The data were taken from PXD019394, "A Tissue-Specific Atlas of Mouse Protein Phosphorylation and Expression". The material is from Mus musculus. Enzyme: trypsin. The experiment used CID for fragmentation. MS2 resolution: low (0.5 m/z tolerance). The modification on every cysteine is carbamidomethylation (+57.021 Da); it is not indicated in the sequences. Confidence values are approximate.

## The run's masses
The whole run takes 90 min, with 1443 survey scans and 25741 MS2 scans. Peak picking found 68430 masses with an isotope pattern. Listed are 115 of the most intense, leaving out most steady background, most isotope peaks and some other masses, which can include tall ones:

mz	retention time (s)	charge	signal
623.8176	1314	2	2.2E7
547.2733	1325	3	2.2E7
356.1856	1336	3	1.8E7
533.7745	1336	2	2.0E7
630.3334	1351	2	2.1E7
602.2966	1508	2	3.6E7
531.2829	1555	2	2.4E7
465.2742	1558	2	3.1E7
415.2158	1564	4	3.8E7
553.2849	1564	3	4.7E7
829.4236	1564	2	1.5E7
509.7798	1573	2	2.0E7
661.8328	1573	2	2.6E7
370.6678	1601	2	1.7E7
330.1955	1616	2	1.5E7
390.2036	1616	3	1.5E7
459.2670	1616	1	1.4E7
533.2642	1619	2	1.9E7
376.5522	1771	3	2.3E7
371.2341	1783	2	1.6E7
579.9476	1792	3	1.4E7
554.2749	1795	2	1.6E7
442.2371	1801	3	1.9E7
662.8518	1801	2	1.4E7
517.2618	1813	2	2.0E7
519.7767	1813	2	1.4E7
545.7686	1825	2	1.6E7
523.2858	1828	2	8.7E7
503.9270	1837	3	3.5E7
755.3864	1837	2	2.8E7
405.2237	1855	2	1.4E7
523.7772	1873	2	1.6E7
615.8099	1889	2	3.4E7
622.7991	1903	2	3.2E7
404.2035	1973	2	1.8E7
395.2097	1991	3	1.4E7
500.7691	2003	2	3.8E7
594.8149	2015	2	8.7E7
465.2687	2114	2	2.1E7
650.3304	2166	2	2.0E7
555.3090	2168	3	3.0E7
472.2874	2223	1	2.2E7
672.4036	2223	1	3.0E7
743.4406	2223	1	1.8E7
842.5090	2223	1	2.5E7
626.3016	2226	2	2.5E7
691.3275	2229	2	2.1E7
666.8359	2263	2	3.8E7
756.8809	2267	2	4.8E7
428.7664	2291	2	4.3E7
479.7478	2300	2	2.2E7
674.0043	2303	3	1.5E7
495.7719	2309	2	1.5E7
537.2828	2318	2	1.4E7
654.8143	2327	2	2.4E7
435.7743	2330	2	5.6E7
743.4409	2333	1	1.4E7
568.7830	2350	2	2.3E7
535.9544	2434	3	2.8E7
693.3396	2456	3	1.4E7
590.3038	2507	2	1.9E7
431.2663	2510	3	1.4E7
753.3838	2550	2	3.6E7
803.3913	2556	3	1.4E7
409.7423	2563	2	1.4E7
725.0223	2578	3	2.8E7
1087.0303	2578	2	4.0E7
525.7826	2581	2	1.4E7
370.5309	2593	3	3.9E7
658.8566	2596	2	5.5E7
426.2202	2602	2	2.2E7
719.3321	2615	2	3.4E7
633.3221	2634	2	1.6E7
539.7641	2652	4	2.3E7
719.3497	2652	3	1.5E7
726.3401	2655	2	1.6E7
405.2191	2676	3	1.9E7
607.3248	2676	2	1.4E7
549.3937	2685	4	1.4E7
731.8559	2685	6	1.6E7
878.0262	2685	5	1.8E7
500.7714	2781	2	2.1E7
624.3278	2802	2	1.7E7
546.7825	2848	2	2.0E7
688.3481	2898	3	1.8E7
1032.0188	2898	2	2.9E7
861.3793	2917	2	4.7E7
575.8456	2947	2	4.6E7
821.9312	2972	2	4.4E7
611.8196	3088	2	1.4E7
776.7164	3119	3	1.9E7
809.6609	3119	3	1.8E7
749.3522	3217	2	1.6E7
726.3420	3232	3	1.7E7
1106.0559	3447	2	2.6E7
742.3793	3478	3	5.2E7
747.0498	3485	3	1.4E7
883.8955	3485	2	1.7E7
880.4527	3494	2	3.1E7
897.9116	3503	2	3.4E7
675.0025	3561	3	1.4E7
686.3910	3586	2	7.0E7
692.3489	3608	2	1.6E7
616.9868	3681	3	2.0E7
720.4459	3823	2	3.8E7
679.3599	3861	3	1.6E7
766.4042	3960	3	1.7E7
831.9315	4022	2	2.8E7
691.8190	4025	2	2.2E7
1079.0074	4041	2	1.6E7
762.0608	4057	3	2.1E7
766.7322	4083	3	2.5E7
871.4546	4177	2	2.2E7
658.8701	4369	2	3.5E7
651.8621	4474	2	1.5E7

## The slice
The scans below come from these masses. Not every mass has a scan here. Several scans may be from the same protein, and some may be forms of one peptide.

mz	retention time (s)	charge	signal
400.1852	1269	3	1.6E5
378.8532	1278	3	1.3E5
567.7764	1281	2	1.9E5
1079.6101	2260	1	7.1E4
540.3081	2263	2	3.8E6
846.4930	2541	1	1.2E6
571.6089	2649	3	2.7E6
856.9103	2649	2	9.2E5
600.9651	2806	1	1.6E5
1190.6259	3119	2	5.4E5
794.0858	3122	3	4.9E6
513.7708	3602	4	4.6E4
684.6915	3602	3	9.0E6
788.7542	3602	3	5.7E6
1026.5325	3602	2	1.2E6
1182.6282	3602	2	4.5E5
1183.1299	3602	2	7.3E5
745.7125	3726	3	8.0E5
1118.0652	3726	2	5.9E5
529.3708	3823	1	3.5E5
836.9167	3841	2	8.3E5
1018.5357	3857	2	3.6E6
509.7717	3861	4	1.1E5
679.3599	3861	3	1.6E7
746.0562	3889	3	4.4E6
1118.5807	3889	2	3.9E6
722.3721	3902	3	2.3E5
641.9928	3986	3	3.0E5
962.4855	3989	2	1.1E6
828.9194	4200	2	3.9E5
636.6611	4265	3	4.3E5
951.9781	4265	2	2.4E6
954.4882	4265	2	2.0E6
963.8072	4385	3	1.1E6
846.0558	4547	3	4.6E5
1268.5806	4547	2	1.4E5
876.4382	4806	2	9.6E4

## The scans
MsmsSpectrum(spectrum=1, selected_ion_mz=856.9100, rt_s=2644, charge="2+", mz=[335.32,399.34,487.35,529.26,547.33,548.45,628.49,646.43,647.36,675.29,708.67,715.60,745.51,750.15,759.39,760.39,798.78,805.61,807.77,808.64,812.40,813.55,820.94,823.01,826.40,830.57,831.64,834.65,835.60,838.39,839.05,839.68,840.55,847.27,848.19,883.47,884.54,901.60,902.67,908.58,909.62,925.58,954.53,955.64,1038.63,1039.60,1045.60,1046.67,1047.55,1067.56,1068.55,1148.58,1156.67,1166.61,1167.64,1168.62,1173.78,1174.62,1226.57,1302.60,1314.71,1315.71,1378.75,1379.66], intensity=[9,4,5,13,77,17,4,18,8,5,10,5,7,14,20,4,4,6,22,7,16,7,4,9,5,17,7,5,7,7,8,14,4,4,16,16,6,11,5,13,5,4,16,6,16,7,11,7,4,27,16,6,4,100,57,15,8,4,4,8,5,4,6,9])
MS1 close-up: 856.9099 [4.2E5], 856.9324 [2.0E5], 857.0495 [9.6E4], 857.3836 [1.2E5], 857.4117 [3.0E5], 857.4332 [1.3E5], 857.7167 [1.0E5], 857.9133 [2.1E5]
Assignments: 335.32 -> y3 +TSK, 547.33 -> y5 +PD, 646.43 -> y6 +V, 759.39 -> y7 +L, 830.57 -> y8 +A, 901.60 -> y9 +A, 1038.63 -> y10 +H, 1167.64 -> y11 +E, 1314.71 -> y12 +F, 715.60 -> y13++ +D, 399.34 -> b4, 675.29 -> b6 +FE, 812.40 -> b7 +H, 883.47 -> b8 +A, 954.53 -> b9 +A, 1067.56 -> b10 +L, 1166.61 -> b11 +V, 1378.75 -> b13 +PD, 628.49 -> y6-H2O, 1148.58 -> b11-H2O, 529.26 -> y5-H2O or b5-NH3, 848.19 -> prec-H2O++, 548.45 -> y5 isotope, 760.39 -> y7 isotope, 831.64 -> y8 isotope, 902.67 -> y9 isotope, 955.64 -> b9 isotope, 1068.55 -> b10 isotope, 1168.62 -> y11 isotope, 1315.71 -> y12 isotope
Candidate peptides:
1. PGEDFEHAALVPDTSK, probability 99%

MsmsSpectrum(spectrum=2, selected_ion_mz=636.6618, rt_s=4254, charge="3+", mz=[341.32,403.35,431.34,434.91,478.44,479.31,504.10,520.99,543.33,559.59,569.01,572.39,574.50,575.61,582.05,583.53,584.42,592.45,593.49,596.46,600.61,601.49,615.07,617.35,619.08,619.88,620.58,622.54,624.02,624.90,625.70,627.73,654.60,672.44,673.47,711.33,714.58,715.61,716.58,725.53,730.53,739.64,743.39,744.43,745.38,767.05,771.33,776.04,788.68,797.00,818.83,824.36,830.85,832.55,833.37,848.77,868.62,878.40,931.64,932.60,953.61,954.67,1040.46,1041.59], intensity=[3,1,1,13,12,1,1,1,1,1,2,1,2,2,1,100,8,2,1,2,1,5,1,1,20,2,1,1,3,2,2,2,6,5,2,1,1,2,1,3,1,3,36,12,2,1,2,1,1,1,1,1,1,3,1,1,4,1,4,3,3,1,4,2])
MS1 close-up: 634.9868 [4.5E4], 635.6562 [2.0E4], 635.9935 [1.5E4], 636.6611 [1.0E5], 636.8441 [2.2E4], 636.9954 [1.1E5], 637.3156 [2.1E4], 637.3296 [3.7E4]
Assignments: 868.62 -> y8, 434.91 -> y8++, 478.44 -> y9++ +S, 583.53 -> y11++ +PI, 619.08 -> y12++ +A, 739.64 -> y15++ +GLA, 832.55 -> y16++ +W, 601.49 -> b5, 672.44 -> b6 +A, 743.39 -> b7 +A, 953.61 -> b9 +PI, 1040.46 -> b10 +S, 574.50 -> y11-H2O++, 725.53 -> b7-H2O, 673.47 -> b6 isotope, 744.43 -> b7 isotope, 954.67 -> b9 isotope, 1041.59 -> b10 isotope
Candidate peptides:
1. DEWGLAAPISPGPLTPMR, probability 99%

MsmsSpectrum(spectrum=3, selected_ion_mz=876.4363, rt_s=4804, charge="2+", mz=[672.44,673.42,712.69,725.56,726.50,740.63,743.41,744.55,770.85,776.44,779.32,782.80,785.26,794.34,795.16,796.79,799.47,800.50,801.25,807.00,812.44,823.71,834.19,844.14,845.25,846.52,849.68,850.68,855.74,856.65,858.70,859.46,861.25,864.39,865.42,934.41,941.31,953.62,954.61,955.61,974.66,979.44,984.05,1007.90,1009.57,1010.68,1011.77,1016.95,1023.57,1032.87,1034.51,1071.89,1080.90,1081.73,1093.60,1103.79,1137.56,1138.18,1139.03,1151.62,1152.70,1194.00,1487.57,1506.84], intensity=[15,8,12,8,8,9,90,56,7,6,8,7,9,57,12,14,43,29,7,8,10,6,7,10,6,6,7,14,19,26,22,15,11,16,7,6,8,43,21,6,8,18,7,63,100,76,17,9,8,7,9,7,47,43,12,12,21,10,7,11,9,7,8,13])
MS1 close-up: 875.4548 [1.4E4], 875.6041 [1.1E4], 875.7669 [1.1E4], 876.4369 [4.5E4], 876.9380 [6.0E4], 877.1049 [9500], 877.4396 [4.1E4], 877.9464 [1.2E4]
Assignments: 799.47 -> y8, 1009.57 -> y10 +PI, 1080.90 -> y11 +A, 1151.62 -> y12 +A, 672.44 -> b6, 743.41 -> b7 +A, 953.62 -> b9 +PI, 1137.56 -> b11 +SP, 725.56 -> b7-H2O, 673.42 -> b6 isotope, 744.55 -> b7 isotope, 954.61 -> b9 isotope, 1010.68 -> y10 isotope, 1152.70 -> y12 isotope
Candidate peptides:
1. DEWGLAAPISPGPLTPM, probability 30%
2. anything else, probability 70%

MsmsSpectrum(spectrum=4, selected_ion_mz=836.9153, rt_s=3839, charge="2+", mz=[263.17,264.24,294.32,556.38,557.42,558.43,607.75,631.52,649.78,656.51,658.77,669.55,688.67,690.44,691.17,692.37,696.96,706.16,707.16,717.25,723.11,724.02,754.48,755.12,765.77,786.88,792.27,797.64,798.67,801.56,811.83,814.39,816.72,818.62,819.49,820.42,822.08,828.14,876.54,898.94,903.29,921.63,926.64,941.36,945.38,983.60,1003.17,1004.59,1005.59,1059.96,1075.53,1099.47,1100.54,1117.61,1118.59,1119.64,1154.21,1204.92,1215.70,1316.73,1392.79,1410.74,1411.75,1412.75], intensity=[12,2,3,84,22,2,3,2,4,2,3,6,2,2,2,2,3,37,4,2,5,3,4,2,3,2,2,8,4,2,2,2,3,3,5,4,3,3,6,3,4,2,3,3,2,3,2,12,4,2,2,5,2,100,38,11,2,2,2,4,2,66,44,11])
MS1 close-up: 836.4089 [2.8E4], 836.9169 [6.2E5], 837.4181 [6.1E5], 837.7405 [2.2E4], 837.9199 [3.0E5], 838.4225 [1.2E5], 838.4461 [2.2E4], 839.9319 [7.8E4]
Assignments: 263.17 -> y2 +PF, 556.38 -> y5 +PPV, 669.55 -> y6 +L, 797.64 -> y7 +K, 926.64 -> y8 +E, 983.60 -> y9 +G, 1316.73 -> y12 +GM[Oxidation]E, 723.11 -> y13++ +Q, 690.44 -> b6, 876.54 -> b8 +GE, 1004.59 -> b9 +K, 1117.61 -> b10 +L, 1410.74 -> b13 +PPV, 706.16 -> b13++, 1099.47 -> b10-H2O, 1392.79 -> b13-H2O, 828.14 -> prec-H2O++, 557.42 -> y5 isotope, 798.67 -> y7 isotope, 1005.59 -> b9 isotope, 1118.59 -> b10 isotope, 1411.75 -> b13 isotope
Candidate peptides:
1. DLQGM[Oxidation]EGEKLPPVPF, probability 99%

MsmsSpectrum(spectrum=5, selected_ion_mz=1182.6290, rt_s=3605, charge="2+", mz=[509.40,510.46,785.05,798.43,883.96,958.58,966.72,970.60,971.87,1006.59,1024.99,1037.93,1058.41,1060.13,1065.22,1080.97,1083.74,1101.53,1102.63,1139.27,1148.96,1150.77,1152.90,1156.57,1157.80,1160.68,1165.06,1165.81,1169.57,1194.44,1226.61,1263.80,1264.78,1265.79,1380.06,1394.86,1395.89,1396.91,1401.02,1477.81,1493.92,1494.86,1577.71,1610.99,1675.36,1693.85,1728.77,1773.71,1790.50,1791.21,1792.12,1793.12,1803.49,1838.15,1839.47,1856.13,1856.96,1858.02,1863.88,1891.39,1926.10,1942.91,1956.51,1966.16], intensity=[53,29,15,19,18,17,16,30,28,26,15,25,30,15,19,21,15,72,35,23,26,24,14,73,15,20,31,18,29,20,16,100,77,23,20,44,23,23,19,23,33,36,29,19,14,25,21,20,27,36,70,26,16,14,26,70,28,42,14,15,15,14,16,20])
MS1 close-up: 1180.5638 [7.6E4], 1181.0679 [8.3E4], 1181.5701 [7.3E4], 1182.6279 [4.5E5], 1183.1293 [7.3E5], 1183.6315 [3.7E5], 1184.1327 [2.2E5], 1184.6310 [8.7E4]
Assignments: 509.40 -> y5, 966.72 -> y10, 1263.80 -> y13 +PSI, 1394.86 -> y14 +M, 1493.92 -> y15 +V, 1791.21 -> y18 +PSI, 970.60 -> b9, 1101.53 -> b10 +M, 785.05 -> b15++, 1856.13 -> b18 +SAE, 1083.74 -> b10-H2O, 1102.63 -> b10 isotope, 1264.78 -> y13 isotope, 1395.89 -> y14 isotope, 1494.86 -> y15 isotope, 1856.96 -> b18 isotope
Candidate peptides:
1. KQSTEPSIVMPSIGLSAEPPAPK, probability 90%

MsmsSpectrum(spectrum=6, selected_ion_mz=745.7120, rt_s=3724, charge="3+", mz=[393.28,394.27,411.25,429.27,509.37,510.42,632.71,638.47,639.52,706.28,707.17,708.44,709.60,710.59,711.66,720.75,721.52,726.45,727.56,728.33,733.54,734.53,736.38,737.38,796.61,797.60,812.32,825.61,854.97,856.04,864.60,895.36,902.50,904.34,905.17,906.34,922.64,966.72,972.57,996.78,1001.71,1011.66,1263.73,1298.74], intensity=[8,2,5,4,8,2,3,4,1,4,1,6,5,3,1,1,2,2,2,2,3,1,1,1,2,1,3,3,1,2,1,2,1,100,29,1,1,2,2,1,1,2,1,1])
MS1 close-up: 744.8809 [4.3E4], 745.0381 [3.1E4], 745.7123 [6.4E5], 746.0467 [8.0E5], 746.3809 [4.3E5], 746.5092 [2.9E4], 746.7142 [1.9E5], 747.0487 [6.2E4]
Assignments: 638.47 -> y6, 796.61 -> y8 +SA, 966.72 -> y10 +GL, 632.71 -> y13++ +PSI, 706.28 -> y14++ +M[Oxidation], 812.32 -> y16++ +IV, 904.34 -> y18++ +PS, 429.27 -> b4, 726.45 -> b7 +PSI, 825.61 -> b8 +V, 972.57 -> b9 +M[Oxidation], 411.25 -> b4-H2O, 708.44 -> b7-H2O, 639.52 -> y6 isotope, 797.60 -> y8 isotope
Candidate peptides:
1. [Gln->pyro-Glu]-QSTEPSIVM[Oxidation]PSIGLSAEPPAPK, probability 99%

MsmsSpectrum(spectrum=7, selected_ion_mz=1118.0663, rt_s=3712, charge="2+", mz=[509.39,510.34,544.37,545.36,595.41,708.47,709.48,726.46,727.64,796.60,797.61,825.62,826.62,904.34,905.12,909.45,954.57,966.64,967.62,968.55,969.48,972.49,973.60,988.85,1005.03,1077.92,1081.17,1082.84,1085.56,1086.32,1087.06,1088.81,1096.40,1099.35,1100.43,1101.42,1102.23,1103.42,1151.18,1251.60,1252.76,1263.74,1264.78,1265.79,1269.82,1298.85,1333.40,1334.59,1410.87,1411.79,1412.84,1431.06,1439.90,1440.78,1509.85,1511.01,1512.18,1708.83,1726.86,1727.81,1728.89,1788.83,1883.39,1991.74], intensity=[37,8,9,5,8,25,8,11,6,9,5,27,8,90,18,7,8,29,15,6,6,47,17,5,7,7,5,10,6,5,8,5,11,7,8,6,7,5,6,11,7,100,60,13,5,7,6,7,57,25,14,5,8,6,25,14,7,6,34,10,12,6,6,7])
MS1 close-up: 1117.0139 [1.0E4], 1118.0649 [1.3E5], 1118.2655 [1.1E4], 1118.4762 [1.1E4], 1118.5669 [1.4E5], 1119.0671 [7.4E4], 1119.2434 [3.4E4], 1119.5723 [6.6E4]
The same neutral mass as scan 6, in a different charge state and at about the same time. The peaks in common include that scan's b7, b8, b9, y8, y10 and y18++.
Assignments: 509.39 -> y5, 796.60 -> y8 +SAE, 909.45 -> y9 +L, 966.64 -> y10 +G, 1263.74 -> y13 +PSI, 1410.87 -> y14 +M[Oxidation], 1509.85 -> y15 +V, 904.34 -> y18++ +PSI, 726.46 -> b7, 825.62 -> b8 +V, 972.49 -> b9 +M[Oxidation], 1269.82 -> b12 +PSI, 1439.90 -> b14 +GL, 1726.86 -> b17 +SAE, 595.41 -> b6-H2O, 708.47 -> b7-H2O, 954.57 -> b9-H2O, 1251.60 -> b12-H2O, 1708.83 -> b17-H2O, 510.34 -> y5 isotope, 727.64 -> b7 isotope, 826.62 -> b8 isotope, 967.62 -> y10 isotope, 973.60 -> b9 isotope, 1264.78 -> y13 isotope, 1411.79 -> y14 isotope, 1440.78 -> b14 isotope, 1511.01 -> y15 isotope, 1727.81 -> b17 isotope
Candidate peptides:
1. [Gln->pyro-Glu]-QSTEPSIVM[Oxidation]PSIGLSAEPPAPK, probability 99%

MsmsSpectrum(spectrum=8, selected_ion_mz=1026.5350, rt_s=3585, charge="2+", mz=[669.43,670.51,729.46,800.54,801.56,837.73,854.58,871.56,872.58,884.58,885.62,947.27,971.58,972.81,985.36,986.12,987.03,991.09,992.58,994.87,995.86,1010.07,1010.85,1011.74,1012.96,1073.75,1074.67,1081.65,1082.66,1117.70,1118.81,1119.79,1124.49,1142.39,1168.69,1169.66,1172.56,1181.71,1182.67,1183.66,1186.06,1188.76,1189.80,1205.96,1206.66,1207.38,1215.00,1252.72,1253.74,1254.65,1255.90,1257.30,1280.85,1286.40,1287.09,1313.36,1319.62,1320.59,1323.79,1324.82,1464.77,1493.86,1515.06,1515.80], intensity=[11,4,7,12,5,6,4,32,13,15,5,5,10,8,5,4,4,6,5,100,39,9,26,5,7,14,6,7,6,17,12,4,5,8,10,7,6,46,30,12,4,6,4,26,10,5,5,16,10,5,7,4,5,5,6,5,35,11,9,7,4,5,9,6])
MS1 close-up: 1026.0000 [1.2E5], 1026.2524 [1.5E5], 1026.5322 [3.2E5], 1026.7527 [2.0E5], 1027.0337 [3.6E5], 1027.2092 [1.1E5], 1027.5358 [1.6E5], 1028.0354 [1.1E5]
Assignments: 884.58 -> y8, 971.58 -> y9 +S, 1181.71 -> y11 +PI, 1252.72 -> y12 +A, 1323.79 -> y13 +A, 1493.86 -> y15 +GL, 729.46 -> b6, 800.54 -> b7 +A, 871.56 -> b8 +A, 1081.65 -> b10 +PI, 1168.69 -> b11 +S, 854.58 -> b8-NH3, 1515.80 -> b15-NH3, 801.56 -> b7 isotope, 872.58 -> b8 isotope, 885.62 -> y8 isotope, 1082.66 -> b10 isotope, 1169.66 -> b11 isotope, 1182.67 -> y11 isotope, 1253.74 -> y12 isotope, 1324.82 -> y13 isotope
Candidate peptides:
1. KDEWGLAAPISPGPLTPM[Oxidation]R, probability 90%

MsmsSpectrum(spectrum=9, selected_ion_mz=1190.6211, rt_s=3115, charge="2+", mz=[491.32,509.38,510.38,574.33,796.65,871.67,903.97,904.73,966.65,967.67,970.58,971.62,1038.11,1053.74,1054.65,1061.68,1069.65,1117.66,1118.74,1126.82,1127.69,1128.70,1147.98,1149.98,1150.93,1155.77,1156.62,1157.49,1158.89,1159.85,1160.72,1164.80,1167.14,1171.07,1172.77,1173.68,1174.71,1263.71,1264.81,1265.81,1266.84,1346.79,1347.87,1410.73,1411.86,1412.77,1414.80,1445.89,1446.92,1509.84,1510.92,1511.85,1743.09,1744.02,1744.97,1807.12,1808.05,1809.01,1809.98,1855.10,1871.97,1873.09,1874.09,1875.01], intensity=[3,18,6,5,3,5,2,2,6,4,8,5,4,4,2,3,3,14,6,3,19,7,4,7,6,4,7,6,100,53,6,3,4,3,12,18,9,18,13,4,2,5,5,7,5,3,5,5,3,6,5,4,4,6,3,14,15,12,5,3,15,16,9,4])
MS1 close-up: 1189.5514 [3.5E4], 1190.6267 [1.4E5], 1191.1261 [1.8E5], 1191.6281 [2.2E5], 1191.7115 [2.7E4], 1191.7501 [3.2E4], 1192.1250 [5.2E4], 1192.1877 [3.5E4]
Relative to scan 5, the neutral mass is about 15.98 Da heavier. Shared peaks include scan 5's b9, y5, y10 and y13. Shifted by that mass: that scan's b10 to 1117.66, b18 to 1871.97, y14 to 1410.73, y15 to 1509.84, y18 to 1807.12.
Assignments: 509.38 -> y5, 966.65 -> y10, 1263.71 -> y13 +PSI, 1410.73 -> y14 +M[Oxidation], 1509.84 -> y15 +V, 1807.12 -> y18 +PSI, 903.97 -> y18++, 1126.82 -> y22++, 574.33 -> b5, 970.58 -> b9, 1117.66 -> b10 +M[Oxidation], 1414.80 -> b13 +PSI, 1743.09 -> b17, 1871.97 -> b18 +E, 491.32 -> y5-H2O, 1061.68 -> y11-H2O, 1855.10 -> b18-NH3, 510.38 -> y5 isotope, 967.67 -> y10 isotope, 971.62 -> b9 isotope, 1118.74 -> b10 isotope, 1264.81 -> y13 isotope, 1411.86 -> y14 isotope, 1510.92 -> y15 isotope, 1808.05 -> y18 isotope, 1873.09 -> b18 isotope
Candidate peptides:
1. KQSTEPSIVM[Oxidation]PSIGLSAEPPAPK, probability 90%

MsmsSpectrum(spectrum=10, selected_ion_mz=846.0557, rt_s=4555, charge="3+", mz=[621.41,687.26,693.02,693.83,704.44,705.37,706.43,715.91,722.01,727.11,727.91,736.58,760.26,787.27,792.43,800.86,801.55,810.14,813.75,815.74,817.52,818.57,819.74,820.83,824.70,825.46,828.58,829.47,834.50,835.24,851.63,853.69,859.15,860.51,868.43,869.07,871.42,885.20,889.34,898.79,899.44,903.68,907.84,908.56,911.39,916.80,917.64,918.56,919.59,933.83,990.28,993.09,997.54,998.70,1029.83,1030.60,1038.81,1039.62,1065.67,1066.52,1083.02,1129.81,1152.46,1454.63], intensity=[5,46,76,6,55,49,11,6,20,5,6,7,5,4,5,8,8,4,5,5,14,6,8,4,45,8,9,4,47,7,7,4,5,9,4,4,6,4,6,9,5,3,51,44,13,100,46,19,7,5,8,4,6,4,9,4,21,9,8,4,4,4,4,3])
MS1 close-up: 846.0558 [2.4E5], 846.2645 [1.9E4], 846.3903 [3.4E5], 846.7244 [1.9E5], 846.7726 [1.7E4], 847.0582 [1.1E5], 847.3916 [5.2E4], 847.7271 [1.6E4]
Assignments: 704.44 -> y6, 817.52 -> y7 +L, 918.56 -> y8 +T, 1065.67 -> y9 +F, 824.70 -> y15++, 990.28 -> y18++ +M[Oxidation]PS, 1038.81 -> y19++ +P, 722.01 -> y20+++ +S, 889.34 -> b8, 693.02 -> b13++, 860.51 -> b16++ +SFT, 1029.83 -> y19-H2O++, 687.26 -> b6-H2O, 871.42 -> b8-H2O, 1454.63 -> b14-NH3, 800.86 -> b15-H2O++, 916.80 -> y17++ or b17++, 818.57 -> y7 isotope, 919.59 -> y8 isotope, 1066.52 -> y9 isotope
Candidate peptides:
1. [Gln->pyro-Glu]-QFDSPM[Oxidation]PSPFHGGSFTLPLDTMK, probability 99%

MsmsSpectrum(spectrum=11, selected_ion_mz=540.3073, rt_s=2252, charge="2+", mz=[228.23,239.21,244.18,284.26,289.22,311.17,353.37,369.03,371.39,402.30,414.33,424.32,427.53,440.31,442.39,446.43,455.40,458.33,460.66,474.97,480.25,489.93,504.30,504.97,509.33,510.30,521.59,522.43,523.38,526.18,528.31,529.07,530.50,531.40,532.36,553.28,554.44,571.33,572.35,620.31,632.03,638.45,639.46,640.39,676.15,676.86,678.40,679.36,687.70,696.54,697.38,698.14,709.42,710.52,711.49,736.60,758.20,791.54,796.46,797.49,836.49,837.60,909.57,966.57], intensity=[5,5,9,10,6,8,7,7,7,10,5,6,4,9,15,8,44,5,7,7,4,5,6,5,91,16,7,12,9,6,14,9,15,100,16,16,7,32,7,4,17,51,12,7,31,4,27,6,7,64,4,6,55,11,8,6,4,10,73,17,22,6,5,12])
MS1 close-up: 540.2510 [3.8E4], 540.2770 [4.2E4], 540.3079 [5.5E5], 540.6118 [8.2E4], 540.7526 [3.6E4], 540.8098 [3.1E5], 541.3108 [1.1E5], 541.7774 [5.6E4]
Against scan 5, the neutral mass is about 1284.64 Da lighter. Shared peaks include that scan's y5 and y10. Moved by the same mass: that scan's b18 to 571.33 (b6 here).
Assignments: 244.18 -> y2 +PK, 509.33 -> y5 +PPA, 638.45 -> y6 +E, 709.42 -> y7 +A, 796.46 -> y8 +S, 909.57 -> y9 +L, 455.40 -> y9++, 966.57 -> y10 +G, 284.26 -> b3 +IGL, 371.39 -> b4 +S, 442.39 -> b5 +A, 571.33 -> b6 +E, 836.49 -> b9 +PPA, 620.31 -> y6-H2O, 353.37 -> b4-H2O, 424.32 -> b5-H2O, 553.28 -> b6-H2O, 414.33 -> a5, 531.40 -> prec-H2O++, 510.30 -> y5 isotope, 554.44 -> b6-H2O isotope, 572.35 -> b6 isotope, 639.46 -> y6 isotope, 710.52 -> y7 isotope, 797.49 -> y8 isotope, 837.60 -> b9 isotope
Candidate peptides:
1. IGLSAEPPAPK, probability 99%

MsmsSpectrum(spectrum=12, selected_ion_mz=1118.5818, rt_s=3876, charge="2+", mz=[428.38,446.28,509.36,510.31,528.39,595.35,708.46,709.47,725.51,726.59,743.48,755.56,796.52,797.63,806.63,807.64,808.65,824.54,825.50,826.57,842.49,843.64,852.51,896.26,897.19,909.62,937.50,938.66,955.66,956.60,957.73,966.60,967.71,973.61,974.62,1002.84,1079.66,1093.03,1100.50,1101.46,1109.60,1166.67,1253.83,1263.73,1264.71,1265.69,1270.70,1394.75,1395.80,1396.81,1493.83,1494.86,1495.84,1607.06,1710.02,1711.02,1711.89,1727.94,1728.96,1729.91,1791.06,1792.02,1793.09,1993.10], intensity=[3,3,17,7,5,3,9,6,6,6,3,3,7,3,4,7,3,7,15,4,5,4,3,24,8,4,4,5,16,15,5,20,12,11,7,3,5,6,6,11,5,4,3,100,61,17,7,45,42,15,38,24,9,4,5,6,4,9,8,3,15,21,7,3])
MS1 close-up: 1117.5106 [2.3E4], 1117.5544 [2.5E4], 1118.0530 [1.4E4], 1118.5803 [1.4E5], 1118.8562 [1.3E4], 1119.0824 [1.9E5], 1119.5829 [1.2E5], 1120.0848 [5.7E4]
Against scan 5, this peptide measures about 128.09 Da lighter. Shared peaks include scan 5's y5, y10, y13, y14, y15 and y18. Moved by the same mass: that scan's b9 to 842.49 (b8 here), b10 to 973.61 (b9 here), b18 to 1727.94 (b17 here).
Assignments: 509.36 -> y5, 709.47 -> y7 +AE, 796.52 -> y8 +S, 909.62 -> y9 +L, 966.60 -> y10 +G, 1079.66 -> y11 +I, 1166.67 -> y12 +S, 1263.73 -> y13 +P, 1394.75 -> y14 +M, 1493.83 -> y15 +V, 1607.06 -> y16 +I, 1791.06 -> y18 +PS, 896.26 -> y18++, 446.28 -> b4, 743.48 -> b7 +PSI, 842.49 -> b8 +V, 973.61 -> b9 +M, 1270.70 -> b12 +PSI, 1727.94 -> b17, 1993.10 -> b20 +PPA, 428.38 -> b4-H2O, 725.51 -> b7-H2O, 824.54 -> b8-H2O, 825.50 -> b8-NH3, 955.66 -> b9-H2O, 1710.02 -> b17-H2O, 1109.60 -> prec-H2O++, 510.31 -> y5 isotope, 797.63 -> y8 isotope, 826.57 -> b8-NH3 isotope, 967.71 -> y10 isotope, 974.62 -> b9 isotope, 1264.71 -> y13 isotope, 1395.80 -> y14 isotope, 1494.86 -> y15 isotope, 1728.96 -> b17 isotope
Candidate peptides:
1. QSTEPSIVMPSIGLSAEPPAPK, probability 99%

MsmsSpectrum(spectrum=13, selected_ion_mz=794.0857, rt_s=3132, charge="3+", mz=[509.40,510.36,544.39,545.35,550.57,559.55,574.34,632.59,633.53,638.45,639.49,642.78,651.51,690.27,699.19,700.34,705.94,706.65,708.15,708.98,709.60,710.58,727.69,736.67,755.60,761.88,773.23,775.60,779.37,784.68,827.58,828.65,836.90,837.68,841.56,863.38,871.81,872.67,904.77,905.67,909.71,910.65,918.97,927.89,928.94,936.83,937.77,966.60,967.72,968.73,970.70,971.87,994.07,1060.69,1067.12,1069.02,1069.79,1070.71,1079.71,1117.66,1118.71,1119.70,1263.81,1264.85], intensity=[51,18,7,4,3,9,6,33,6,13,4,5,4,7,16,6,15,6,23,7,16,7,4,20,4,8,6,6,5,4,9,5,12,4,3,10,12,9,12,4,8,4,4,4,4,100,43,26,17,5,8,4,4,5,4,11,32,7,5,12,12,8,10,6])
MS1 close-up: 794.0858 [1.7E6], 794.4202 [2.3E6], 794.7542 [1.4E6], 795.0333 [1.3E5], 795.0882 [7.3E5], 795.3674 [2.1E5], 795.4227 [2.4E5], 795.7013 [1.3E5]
The same neutral mass as scan 9, in a different charge state and at about the same time. The peaks in common include scan 9's b5, b9, y5, y10 and y13.
Assignments: 509.40 -> y5, 638.45 -> y6 +E, 709.60 -> y7 +A, 909.71 -> y9 +LS, 966.60 -> y10 +G, 1079.71 -> y11 +I, 1263.81 -> y13 +PS, 632.59 -> y13++, 705.94 -> y14++ +M[Oxidation], 755.60 -> y15++ +V, 574.34 -> b5, 970.70 -> b9, 559.55 -> b10++ +M[Oxidation], 651.51 -> b12++ +PS, 708.15 -> b13++ +I, 736.67 -> b14++ +G, 836.90 -> b16++ +LS, 936.83 -> b18++ +AE, 1069.02 -> b21++ +PPA, 699.19 -> b13-H2O++, 827.58 -> b16-H2O++, 1117.66 -> b10 or b22++, 510.36 -> y5 isotope, 639.49 -> y6 isotope, 710.58 -> y7 isotope, 910.65 -> y9 isotope, 967.72 -> y10 isotope, 971.87 -> b9 isotope, 1264.85 -> y13 isotope
Candidate peptides:
1. KQSTEPSIVM[Oxidation]PSIGLSAEPPAPK, probability 99%

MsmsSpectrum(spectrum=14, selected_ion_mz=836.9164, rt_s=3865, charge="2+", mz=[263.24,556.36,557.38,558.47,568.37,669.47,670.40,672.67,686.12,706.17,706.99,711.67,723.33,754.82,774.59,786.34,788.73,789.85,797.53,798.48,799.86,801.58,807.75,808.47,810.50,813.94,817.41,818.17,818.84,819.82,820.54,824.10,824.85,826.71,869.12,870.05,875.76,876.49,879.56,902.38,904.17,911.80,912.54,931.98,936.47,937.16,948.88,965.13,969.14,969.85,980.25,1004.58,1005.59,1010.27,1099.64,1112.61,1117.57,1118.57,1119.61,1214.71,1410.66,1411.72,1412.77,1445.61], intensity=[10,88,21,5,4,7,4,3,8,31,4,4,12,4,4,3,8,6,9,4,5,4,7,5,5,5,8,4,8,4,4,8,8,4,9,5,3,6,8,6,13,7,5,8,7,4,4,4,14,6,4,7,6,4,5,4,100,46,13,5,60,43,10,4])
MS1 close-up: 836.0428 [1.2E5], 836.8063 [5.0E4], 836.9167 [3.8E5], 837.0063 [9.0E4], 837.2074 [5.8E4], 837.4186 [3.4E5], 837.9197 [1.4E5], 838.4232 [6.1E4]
Same precursor as scan 4 and at about the same time. Recurring here: scan 4's b10, b13, b13++, y2, y5, y6, y7 and y13++.
Assignments: 263.24 -> y2 +PF, 556.36 -> y5 +PPV, 669.47 -> y6 +L, 797.53 -> y7 +K, 1112.61 -> y10 +EGE, 723.33 -> y13++ +QGM[Oxidation], 876.49 -> b8, 1004.58 -> b9 +K, 1117.57 -> b10 +L, 1214.71 -> b11 +P, 1410.66 -> b13 +PV, 706.17 -> b13++, 1099.64 -> b10-H2O, 557.38 -> y5 isotope, 670.40 -> y6 isotope, 798.48 -> y7 isotope, 1118.57 -> b10 isotope, 1411.72 -> b13 isotope
Candidate peptides:
1. DLQGM[Oxidation]EGEKLPPVPF, probability 99%

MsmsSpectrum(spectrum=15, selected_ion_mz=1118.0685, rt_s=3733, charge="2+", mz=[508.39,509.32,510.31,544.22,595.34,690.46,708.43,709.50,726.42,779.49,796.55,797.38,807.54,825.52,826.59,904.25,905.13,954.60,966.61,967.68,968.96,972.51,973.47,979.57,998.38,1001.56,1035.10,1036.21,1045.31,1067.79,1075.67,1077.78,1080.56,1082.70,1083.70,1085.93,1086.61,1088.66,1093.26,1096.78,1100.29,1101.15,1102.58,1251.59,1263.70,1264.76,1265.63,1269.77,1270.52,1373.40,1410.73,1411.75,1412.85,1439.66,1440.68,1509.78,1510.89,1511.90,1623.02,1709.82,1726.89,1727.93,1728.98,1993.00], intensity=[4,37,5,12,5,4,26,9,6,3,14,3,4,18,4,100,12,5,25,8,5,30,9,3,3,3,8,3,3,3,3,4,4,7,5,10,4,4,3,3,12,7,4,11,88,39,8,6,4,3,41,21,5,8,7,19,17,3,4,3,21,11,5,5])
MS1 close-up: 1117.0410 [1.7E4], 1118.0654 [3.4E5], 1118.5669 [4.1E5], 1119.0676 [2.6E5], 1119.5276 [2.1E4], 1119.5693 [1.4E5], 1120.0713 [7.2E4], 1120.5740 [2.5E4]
Same precursor as scan 7 and at about the same time. The peaks in common include that scan's b14, b17, y5, y8, y10, y13, y14 and y18++.
Assignments: 509.32 -> y5, 796.55 -> y8 +SAE, 966.61 -> y10 +GL, 1263.70 -> y13 +PSI, 1410.73 -> y14 +M[Oxidation], 1623.02 -> y16 +IV, 904.25 -> y18++ +PS, 726.42 -> b7, 825.52 -> b8 +V, 972.51 -> b9 +M[Oxidation], 1269.77 -> b12 +PSI, 1439.66 -> b14 +GL, 1726.89 -> b17 +SAE, 779.49 -> y8-NH3, 508.39 -> b5-H2O, 595.34 -> b6-H2O, 708.43 -> b7-H2O, 807.54 -> b8-H2O, 954.60 -> b9-H2O, 1251.59 -> b12-H2O, 1509.78 -> y15 or b15-NH3, 510.31 -> y5 isotope, 826.59 -> b8 isotope, 967.68 -> y10 isotope, 973.47 -> b9 isotope, 1264.76 -> y13 isotope, 1411.75 -> y14 isotope, 1440.68 -> b14 isotope, 1727.93 -> b17 isotope
Candidate peptides:
1. [Gln->pyro-Glu]-QSTEPSIVM[Oxidation]PSIGLSAEPPAPK, probability 99%

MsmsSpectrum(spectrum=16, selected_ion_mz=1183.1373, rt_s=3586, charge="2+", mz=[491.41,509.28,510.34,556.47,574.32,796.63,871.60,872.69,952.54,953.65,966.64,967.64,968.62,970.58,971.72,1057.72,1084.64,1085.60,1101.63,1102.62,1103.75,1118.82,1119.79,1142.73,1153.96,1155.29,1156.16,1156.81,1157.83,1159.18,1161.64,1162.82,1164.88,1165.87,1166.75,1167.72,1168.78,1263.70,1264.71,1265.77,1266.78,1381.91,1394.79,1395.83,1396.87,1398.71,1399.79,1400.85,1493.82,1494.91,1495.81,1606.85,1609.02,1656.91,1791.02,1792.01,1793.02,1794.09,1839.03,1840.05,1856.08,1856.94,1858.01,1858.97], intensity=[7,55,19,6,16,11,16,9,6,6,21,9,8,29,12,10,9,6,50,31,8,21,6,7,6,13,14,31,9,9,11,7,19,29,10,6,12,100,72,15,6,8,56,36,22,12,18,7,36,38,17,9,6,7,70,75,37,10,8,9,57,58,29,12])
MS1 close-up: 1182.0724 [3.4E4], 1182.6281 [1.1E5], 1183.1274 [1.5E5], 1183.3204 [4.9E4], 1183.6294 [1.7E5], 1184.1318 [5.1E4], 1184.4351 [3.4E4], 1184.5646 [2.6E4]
Assignments: 509.28 -> y5, 796.63 -> y8 +SAE, 966.64 -> y10 +GL, 1263.70 -> y13 +PSI, 1394.79 -> y14 +M, 1493.82 -> y15 +V, 1606.85 -> y16 +I, 1791.02 -> y18 +PS, 1118.82 -> y22++, 574.32 -> b5, 871.60 -> b8 +PSI, 970.58 -> b9 +V, 1101.63 -> b10 +M, 1398.71 -> b13 +PSI, 1856.08 -> b18, 491.41 -> y5-H2O, 556.47 -> b5-H2O, 952.54 -> b9-H2O, 953.65 -> b9-NH3, 1084.64 -> b10-NH3, 1839.03 -> b18-NH3, 510.34 -> y5 isotope, 872.69 -> b8 isotope, 967.64 -> y10 isotope, 971.72 -> b9 isotope, 1085.60 -> b10-NH3 isotope, 1102.62 -> b10 isotope, 1264.71 -> y13 isotope, 1395.83 -> y14 isotope, 1494.91 -> y15 isotope, 1792.01 -> y18 isotope, 1840.05 -> b18-NH3 isotope, 1856.94 -> b18 isotope
Candidate peptides:
1. KQSTEPSIVMPSIGLSAEPPAPK as its M+1 isotope, probability 90%

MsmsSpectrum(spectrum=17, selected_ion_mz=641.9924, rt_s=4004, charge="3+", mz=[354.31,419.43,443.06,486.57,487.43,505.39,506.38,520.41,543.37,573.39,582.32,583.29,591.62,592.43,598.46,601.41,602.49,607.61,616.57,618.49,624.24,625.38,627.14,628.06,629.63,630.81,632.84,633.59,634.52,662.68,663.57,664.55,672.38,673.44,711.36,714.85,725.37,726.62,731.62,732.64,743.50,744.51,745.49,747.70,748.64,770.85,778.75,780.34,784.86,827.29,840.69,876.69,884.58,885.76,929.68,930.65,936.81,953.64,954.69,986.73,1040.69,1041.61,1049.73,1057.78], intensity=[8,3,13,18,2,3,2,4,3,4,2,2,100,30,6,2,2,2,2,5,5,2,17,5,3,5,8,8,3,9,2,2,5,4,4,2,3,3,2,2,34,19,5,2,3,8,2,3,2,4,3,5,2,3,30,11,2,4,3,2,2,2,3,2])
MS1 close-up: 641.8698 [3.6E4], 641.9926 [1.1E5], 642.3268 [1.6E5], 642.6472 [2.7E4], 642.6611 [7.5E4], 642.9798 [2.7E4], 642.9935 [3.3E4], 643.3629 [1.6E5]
Against scan 2, this peptide measures about 15.99 Da heavier. Shared peaks include that scan's b6, b7, b9 and b10. Moved by the same mass, divided by the ion's charge: scan 2's y8++ to 443.06, y9++ to 486.57, y11++ to 591.62, y12++ to 627.14, y15++ to 747.70.
Assignments: 419.43 -> y3 +PM[Oxidation]R, 520.41 -> y4 +T, 633.59 -> y5 +L, 443.06 -> y8++ +PGP, 486.57 -> y9++ +S, 591.62 -> y11++ +PI, 627.14 -> y12++ +A, 662.68 -> y13++ +A, 747.70 -> y15++ +GL, 672.38 -> b6, 743.50 -> b7 +A, 953.64 -> b9 +PI, 1040.69 -> b10 +S, 634.52 -> y5 isotope, 744.51 -> b7 isotope, 954.69 -> b9 isotope
Candidate peptides:
1. DEWGLAAPISPGPLTPM[Oxidation]R, probability 99%

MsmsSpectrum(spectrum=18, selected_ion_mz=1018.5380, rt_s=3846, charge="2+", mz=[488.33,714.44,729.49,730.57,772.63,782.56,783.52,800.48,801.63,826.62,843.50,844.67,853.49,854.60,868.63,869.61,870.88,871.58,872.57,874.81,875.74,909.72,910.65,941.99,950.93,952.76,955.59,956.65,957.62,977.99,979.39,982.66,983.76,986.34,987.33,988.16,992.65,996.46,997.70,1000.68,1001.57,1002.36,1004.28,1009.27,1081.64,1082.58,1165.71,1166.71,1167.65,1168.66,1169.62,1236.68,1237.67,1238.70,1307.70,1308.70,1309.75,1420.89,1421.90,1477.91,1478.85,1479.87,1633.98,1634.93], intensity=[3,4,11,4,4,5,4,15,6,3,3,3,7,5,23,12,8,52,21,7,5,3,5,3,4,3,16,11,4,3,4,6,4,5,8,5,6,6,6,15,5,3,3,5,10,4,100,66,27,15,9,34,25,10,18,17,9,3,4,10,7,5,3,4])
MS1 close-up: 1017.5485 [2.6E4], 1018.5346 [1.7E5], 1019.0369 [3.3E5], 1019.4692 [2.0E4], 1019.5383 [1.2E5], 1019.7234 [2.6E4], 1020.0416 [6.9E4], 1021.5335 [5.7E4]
Against scan 8, the neutral mass is about 15.99 Da lighter. The peaks in common include that scan's b6, b7, b8 and b10. Moved by the same mass: that scan's y8 to 868.63, y9 to 955.59, y11 to 1165.71, y12 to 1236.68, y13 to 1307.70.
Assignments: 714.44 -> y6, 868.63 -> y8 +PG, 955.59 -> y9 +S, 1165.71 -> y11 +PI, 1236.68 -> y12 +A, 1307.70 -> y13 +A, 1420.89 -> y14 +L, 1477.91 -> y15 +G, 729.49 -> b6, 800.48 -> b7 +A, 871.58 -> b8 +A, 1081.64 -> b10 +PI, 1633.98 -> b16, 782.56 -> b7-H2O, 853.49 -> b8-H2O, 772.63 -> a7, 843.50 -> a8, 730.57 -> b6 isotope, 801.63 -> b7 isotope, 869.61 -> y8 isotope, 872.57 -> b8 isotope, 956.65 -> y9 isotope, 1082.58 -> b10 isotope, 1166.71 -> y11 isotope, 1237.67 -> y12 isotope, 1308.70 -> y13 isotope, 1478.85 -> y15 isotope
Candidate peptides:
1. KDEWGLAAPISPGPLTPMR, probability 99%

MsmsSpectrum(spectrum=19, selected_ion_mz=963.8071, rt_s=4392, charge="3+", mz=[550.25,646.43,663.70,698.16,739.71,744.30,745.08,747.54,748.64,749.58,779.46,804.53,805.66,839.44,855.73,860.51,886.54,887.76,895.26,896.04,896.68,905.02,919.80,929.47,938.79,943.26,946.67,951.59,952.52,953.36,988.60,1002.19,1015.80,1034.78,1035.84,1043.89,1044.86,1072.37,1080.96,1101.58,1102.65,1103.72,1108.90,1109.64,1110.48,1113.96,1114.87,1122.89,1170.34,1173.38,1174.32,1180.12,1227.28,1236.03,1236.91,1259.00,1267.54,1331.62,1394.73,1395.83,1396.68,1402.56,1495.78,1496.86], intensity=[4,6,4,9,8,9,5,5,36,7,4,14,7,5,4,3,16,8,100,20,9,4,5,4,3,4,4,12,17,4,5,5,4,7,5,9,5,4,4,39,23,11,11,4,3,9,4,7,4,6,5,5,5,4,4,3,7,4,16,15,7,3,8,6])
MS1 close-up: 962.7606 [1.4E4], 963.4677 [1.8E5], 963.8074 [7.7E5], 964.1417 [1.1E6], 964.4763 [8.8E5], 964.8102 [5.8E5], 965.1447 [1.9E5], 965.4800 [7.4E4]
Assignments: 646.43 -> y5, 747.54 -> y6 +T, 804.53 -> y7 +G, 1495.78 -> y13, 748.64 -> y13++, 895.26 -> y16++ +PPV, 1015.80 -> y18++ +KL, 1108.90 -> y20++ +GE, 1173.38 -> y21++ +E, 860.51 -> b8, 988.60 -> b9 +K, 1101.58 -> b10 +L, 1394.73 -> b13 +PPV, 698.16 -> b13++, 855.73 -> b16++ +PFA, 1043.89 -> b19++ +QTF, 739.71 -> y20+++ or y13-H2O++, 951.59 -> y8 or y17++, 805.66 -> y7 isotope, 1102.65 -> b10 isotope, 1395.83 -> b13 isotope, 1496.86 -> y13 isotope
Candidate peptides:
1. DLQGMEGEKLPPVPFAQTFGTNLEDR, probability 99%

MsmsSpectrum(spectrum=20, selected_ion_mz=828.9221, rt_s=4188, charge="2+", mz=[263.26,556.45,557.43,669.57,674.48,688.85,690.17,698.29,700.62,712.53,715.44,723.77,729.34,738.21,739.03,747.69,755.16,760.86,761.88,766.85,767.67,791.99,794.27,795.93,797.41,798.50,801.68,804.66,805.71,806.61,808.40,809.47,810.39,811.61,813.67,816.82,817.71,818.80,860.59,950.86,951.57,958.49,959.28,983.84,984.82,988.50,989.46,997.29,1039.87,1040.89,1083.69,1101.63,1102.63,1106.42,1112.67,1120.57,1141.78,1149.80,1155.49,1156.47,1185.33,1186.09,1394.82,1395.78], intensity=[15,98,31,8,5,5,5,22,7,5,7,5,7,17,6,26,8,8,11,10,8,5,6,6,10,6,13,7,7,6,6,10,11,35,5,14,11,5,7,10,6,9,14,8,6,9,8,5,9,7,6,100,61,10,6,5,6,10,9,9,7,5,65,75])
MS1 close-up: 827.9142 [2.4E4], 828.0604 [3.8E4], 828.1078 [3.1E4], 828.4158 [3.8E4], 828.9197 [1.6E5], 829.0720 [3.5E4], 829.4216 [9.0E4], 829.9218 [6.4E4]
Against scan 4, this peptide measures about 15.99 Da lighter. Recurring here: scan 4's y2, y5 and y6. Moved by the same mass: scan 4's b6 to 674.48, b9 to 988.50, b10 to 1101.63, b13 to 1394.82.
Assignments: 263.26 -> y2 +PF, 556.45 -> y5 +PPV, 669.57 -> y6 +L, 1112.67 -> y10, 674.48 -> b6, 988.50 -> b9 +GEK, 1101.63 -> b10 +L, 1394.82 -> b13 +PPV, 1083.69 -> b10-H2O, 557.43 -> y5 isotope, 1102.63 -> b10 isotope
Candidate peptides:
1. DLQGMEGEKLPPVPF, probability 60%
2. anything else, probability 40%

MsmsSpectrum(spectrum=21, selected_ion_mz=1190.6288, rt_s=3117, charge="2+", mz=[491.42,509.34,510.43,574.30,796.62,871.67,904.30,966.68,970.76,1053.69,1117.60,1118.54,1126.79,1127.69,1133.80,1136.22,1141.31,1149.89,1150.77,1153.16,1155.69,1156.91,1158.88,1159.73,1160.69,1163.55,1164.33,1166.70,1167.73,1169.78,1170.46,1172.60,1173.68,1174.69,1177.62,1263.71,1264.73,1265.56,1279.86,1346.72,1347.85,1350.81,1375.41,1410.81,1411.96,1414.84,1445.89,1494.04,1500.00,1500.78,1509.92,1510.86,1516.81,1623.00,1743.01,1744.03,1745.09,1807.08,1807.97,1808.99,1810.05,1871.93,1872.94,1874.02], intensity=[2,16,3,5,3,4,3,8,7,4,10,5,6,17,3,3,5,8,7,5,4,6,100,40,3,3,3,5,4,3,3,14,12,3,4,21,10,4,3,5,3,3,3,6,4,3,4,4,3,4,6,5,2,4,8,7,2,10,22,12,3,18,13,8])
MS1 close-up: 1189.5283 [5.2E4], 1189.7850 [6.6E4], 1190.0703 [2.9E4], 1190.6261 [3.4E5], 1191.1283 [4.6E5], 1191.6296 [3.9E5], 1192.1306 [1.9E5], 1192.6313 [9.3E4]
Same neutral mass as scan 13, at another charge and at about the same time. The peaks in common include that scan's b5, b9, y5, y10 and y13.
Assignments: 509.34 -> y5, 796.62 -> y8 +SAE, 966.68 -> y10 +GL, 1166.70 -> y12 +SI, 1263.71 -> y13 +P, 1410.81 -> y14 +M[Oxidation], 1509.92 -> y15 +V, 1623.00 -> y16 +I, 1807.08 -> y18 +PS, 904.30 -> y18++, 1126.79 -> y22++, 574.30 -> b5, 871.67 -> b8 +PSI, 970.76 -> b9 +V, 1117.60 -> b10 +M[Oxidation], 1414.84 -> b13 +PSI, 1743.01 -> b17, 1871.93 -> b18 +E, 491.42 -> y5-H2O, 1149.89 -> y12-NH3, 510.43 -> y5 isotope, 1118.54 -> b10 isotope, 1150.77 -> y12-NH3 isotope, 1167.73 -> y12 isotope, 1264.73 -> y13 isotope, 1411.96 -> y14 isotope, 1510.86 -> y15 isotope, 1744.03 -> b17 isotope, 1872.94 -> b18 isotope
Candidate peptides:
1. KQSTEPSIVM[Oxidation]PSIGLSAEPPAPK, probability 99%

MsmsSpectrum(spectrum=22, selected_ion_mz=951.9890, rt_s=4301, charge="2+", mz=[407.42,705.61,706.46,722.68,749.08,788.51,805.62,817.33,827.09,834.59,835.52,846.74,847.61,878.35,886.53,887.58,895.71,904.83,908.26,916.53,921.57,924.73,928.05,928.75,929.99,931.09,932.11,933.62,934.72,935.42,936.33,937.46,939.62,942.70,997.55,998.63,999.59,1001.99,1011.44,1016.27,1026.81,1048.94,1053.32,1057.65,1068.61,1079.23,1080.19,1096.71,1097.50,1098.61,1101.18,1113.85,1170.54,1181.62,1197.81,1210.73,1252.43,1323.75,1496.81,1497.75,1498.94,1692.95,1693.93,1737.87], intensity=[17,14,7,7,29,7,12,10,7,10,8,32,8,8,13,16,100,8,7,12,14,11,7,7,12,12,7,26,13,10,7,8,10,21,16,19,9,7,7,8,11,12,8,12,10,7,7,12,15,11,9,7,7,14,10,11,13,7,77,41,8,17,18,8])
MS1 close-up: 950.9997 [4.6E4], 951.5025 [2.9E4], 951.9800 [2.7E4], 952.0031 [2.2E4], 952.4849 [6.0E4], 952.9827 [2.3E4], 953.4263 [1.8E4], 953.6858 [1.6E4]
Assignments: 805.62 -> y7, 1181.62 -> y10 +QTF, 1496.81 -> y13 +PFA, 749.08 -> y13++, 1692.95 -> y15 +PV, 846.74 -> y15++, 895.71 -> y16++ +P, 407.42 -> b4, 722.68 -> b7 +PFA, 788.51 -> y7-NH3, 935.42 -> y8-NH3, 886.53 -> y16-H2O++, 933.62 -> b9-H2O, 934.72 -> b9-H2O isotope, 936.33 -> y8-NH3 isotope, 1497.75 -> y13 isotope, 1693.93 -> y15 isotope
Candidate peptides:
1. LPPVPFAQTFGTN[Deamidated]LEDR, probability 80%
2. anything else, probability 20%

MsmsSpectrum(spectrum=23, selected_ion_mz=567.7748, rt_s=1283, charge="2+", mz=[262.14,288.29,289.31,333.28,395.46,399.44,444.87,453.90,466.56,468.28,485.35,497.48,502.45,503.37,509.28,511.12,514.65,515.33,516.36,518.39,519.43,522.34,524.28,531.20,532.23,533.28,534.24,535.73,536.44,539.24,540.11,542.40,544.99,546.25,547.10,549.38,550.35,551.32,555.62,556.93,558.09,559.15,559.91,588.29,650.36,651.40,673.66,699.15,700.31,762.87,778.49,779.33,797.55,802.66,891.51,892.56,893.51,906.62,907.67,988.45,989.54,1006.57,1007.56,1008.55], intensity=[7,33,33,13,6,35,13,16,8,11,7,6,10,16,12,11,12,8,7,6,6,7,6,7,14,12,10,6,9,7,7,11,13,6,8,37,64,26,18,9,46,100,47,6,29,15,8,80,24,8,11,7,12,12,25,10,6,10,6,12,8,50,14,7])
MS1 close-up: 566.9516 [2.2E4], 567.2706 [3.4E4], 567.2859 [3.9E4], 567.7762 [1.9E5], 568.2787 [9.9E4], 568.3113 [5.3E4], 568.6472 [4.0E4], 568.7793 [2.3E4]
Assignments: 333.28 -> y3 +GEK, 650.36 -> y6 +GME, 778.49 -> y7 +Q, 891.51 -> y8 +L, 1006.57 -> y9 +D, 485.35 -> b4, 542.40 -> b5 +G, 988.45 -> b9, 468.28 -> b4-NH3, 524.28 -> b5-H2O, 559.15 -> prec-H2O++, 651.40 -> y6 isotope, 779.33 -> y7 isotope, 892.56 -> y8 isotope, 989.54 -> b9 isotope, 1007.56 -> y9 isotope
Candidate peptides:
1. KDLQGMEGEK, probability 99%

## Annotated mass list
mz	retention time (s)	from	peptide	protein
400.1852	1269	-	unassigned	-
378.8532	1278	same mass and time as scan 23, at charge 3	KDLQGMEGEK	Map2
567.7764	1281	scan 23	KDLQGMEGEK	Map2
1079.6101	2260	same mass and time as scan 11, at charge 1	IGLSAEPPAPK	Map2
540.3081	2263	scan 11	IGLSAEPPAPK	Map2
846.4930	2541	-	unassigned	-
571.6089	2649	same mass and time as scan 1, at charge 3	PGEDFEHAALVPDTSK	Map2
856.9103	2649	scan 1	PGEDFEHAALVPDTSK	Map2
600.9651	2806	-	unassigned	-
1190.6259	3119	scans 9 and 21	KQSTEPSIVM[Oxidation]PSIGLSAEPPAPK	Map2
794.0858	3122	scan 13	KQSTEPSIVM[Oxidation]PSIGLSAEPPAPK	Map2
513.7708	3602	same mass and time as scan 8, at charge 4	KDEWGLAAPISPGPLTPM[Oxidation]R	Map2
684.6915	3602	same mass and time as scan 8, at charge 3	KDEWGLAAPISPGPLTPM[Oxidation]R	Map2
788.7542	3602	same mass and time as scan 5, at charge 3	KQSTEPSIVMPSIGLSAEPPAPK	Map2
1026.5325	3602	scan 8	KDEWGLAAPISPGPLTPM[Oxidation]R	Map2
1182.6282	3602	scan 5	KQSTEPSIVMPSIGLSAEPPAPK	Map2
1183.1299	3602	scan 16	KQSTEPSIVMPSIGLSAEPPAPK as its M+1 isotope	Map2
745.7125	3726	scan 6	[Gln->pyro-Glu]-QSTEPSIVM[Oxidation]PSIGLSAEPPAPK	Map2
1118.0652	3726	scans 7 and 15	[Gln->pyro-Glu]-QSTEPSIVM[Oxidation]PSIGLSAEPPAPK	Map2
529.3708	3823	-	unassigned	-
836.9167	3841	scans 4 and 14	DLQGM[Oxidation]EGEKLPPVPF	Map2
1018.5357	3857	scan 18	KDEWGLAAPISPGPLTPMR	Map2
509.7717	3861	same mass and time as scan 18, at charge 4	KDEWGLAAPISPGPLTPMR	Map2
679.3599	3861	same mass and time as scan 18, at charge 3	KDEWGLAAPISPGPLTPMR	Map2
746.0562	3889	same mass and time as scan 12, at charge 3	QSTEPSIVMPSIGLSAEPPAPK	Map2
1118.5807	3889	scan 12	QSTEPSIVMPSIGLSAEPPAPK	Map2
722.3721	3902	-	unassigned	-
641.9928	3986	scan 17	DEWGLAAPISPGPLTPM[Oxidation]R	Map2
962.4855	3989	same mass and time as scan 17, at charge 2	DEWGLAAPISPGPLTPM[Oxidation]R	Map2
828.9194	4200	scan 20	DLQGMEGEKLPPVPF (uncertain)	Map2, if the peptide is right
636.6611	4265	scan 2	DEWGLAAPISPGPLTPMR	Map2
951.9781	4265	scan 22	LPPVPFAQTFGTN[Deamidated]LEDR (uncertain)	Map2, if the peptide is right
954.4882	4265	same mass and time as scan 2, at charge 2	DEWGLAAPISPGPLTPMR	Map2
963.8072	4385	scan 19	DLQGMEGEKLPPVPFAQTFGTNLEDR	Map2
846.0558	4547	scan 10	[Gln->pyro-Glu]-QFDSPM[Oxidation]PSPFHGGSFTLPLDTMK	Map2
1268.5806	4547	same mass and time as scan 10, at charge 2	[Gln->pyro-Glu]-QFDSPM[Oxidation]PSPFHGGSFTLPLDTMK	Map2
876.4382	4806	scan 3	DEWGLAAPISPGPLTPM (only a guess)	Map2, if the peptide is right

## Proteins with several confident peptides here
- Scans 1, 2, 4, 5, 6, 7, 8, 9, 10, 11, 12, 13, 14, 15, 16, 17, 18, 19, 21 and 23: 10 peptides of Microtubule-associated protein 2 (Map2, P20357). These scans cover residues 188-203, 209-258, 273-291 and 306-328 of its 1828 residues. Scans 3, 20 and 22 may belong here too.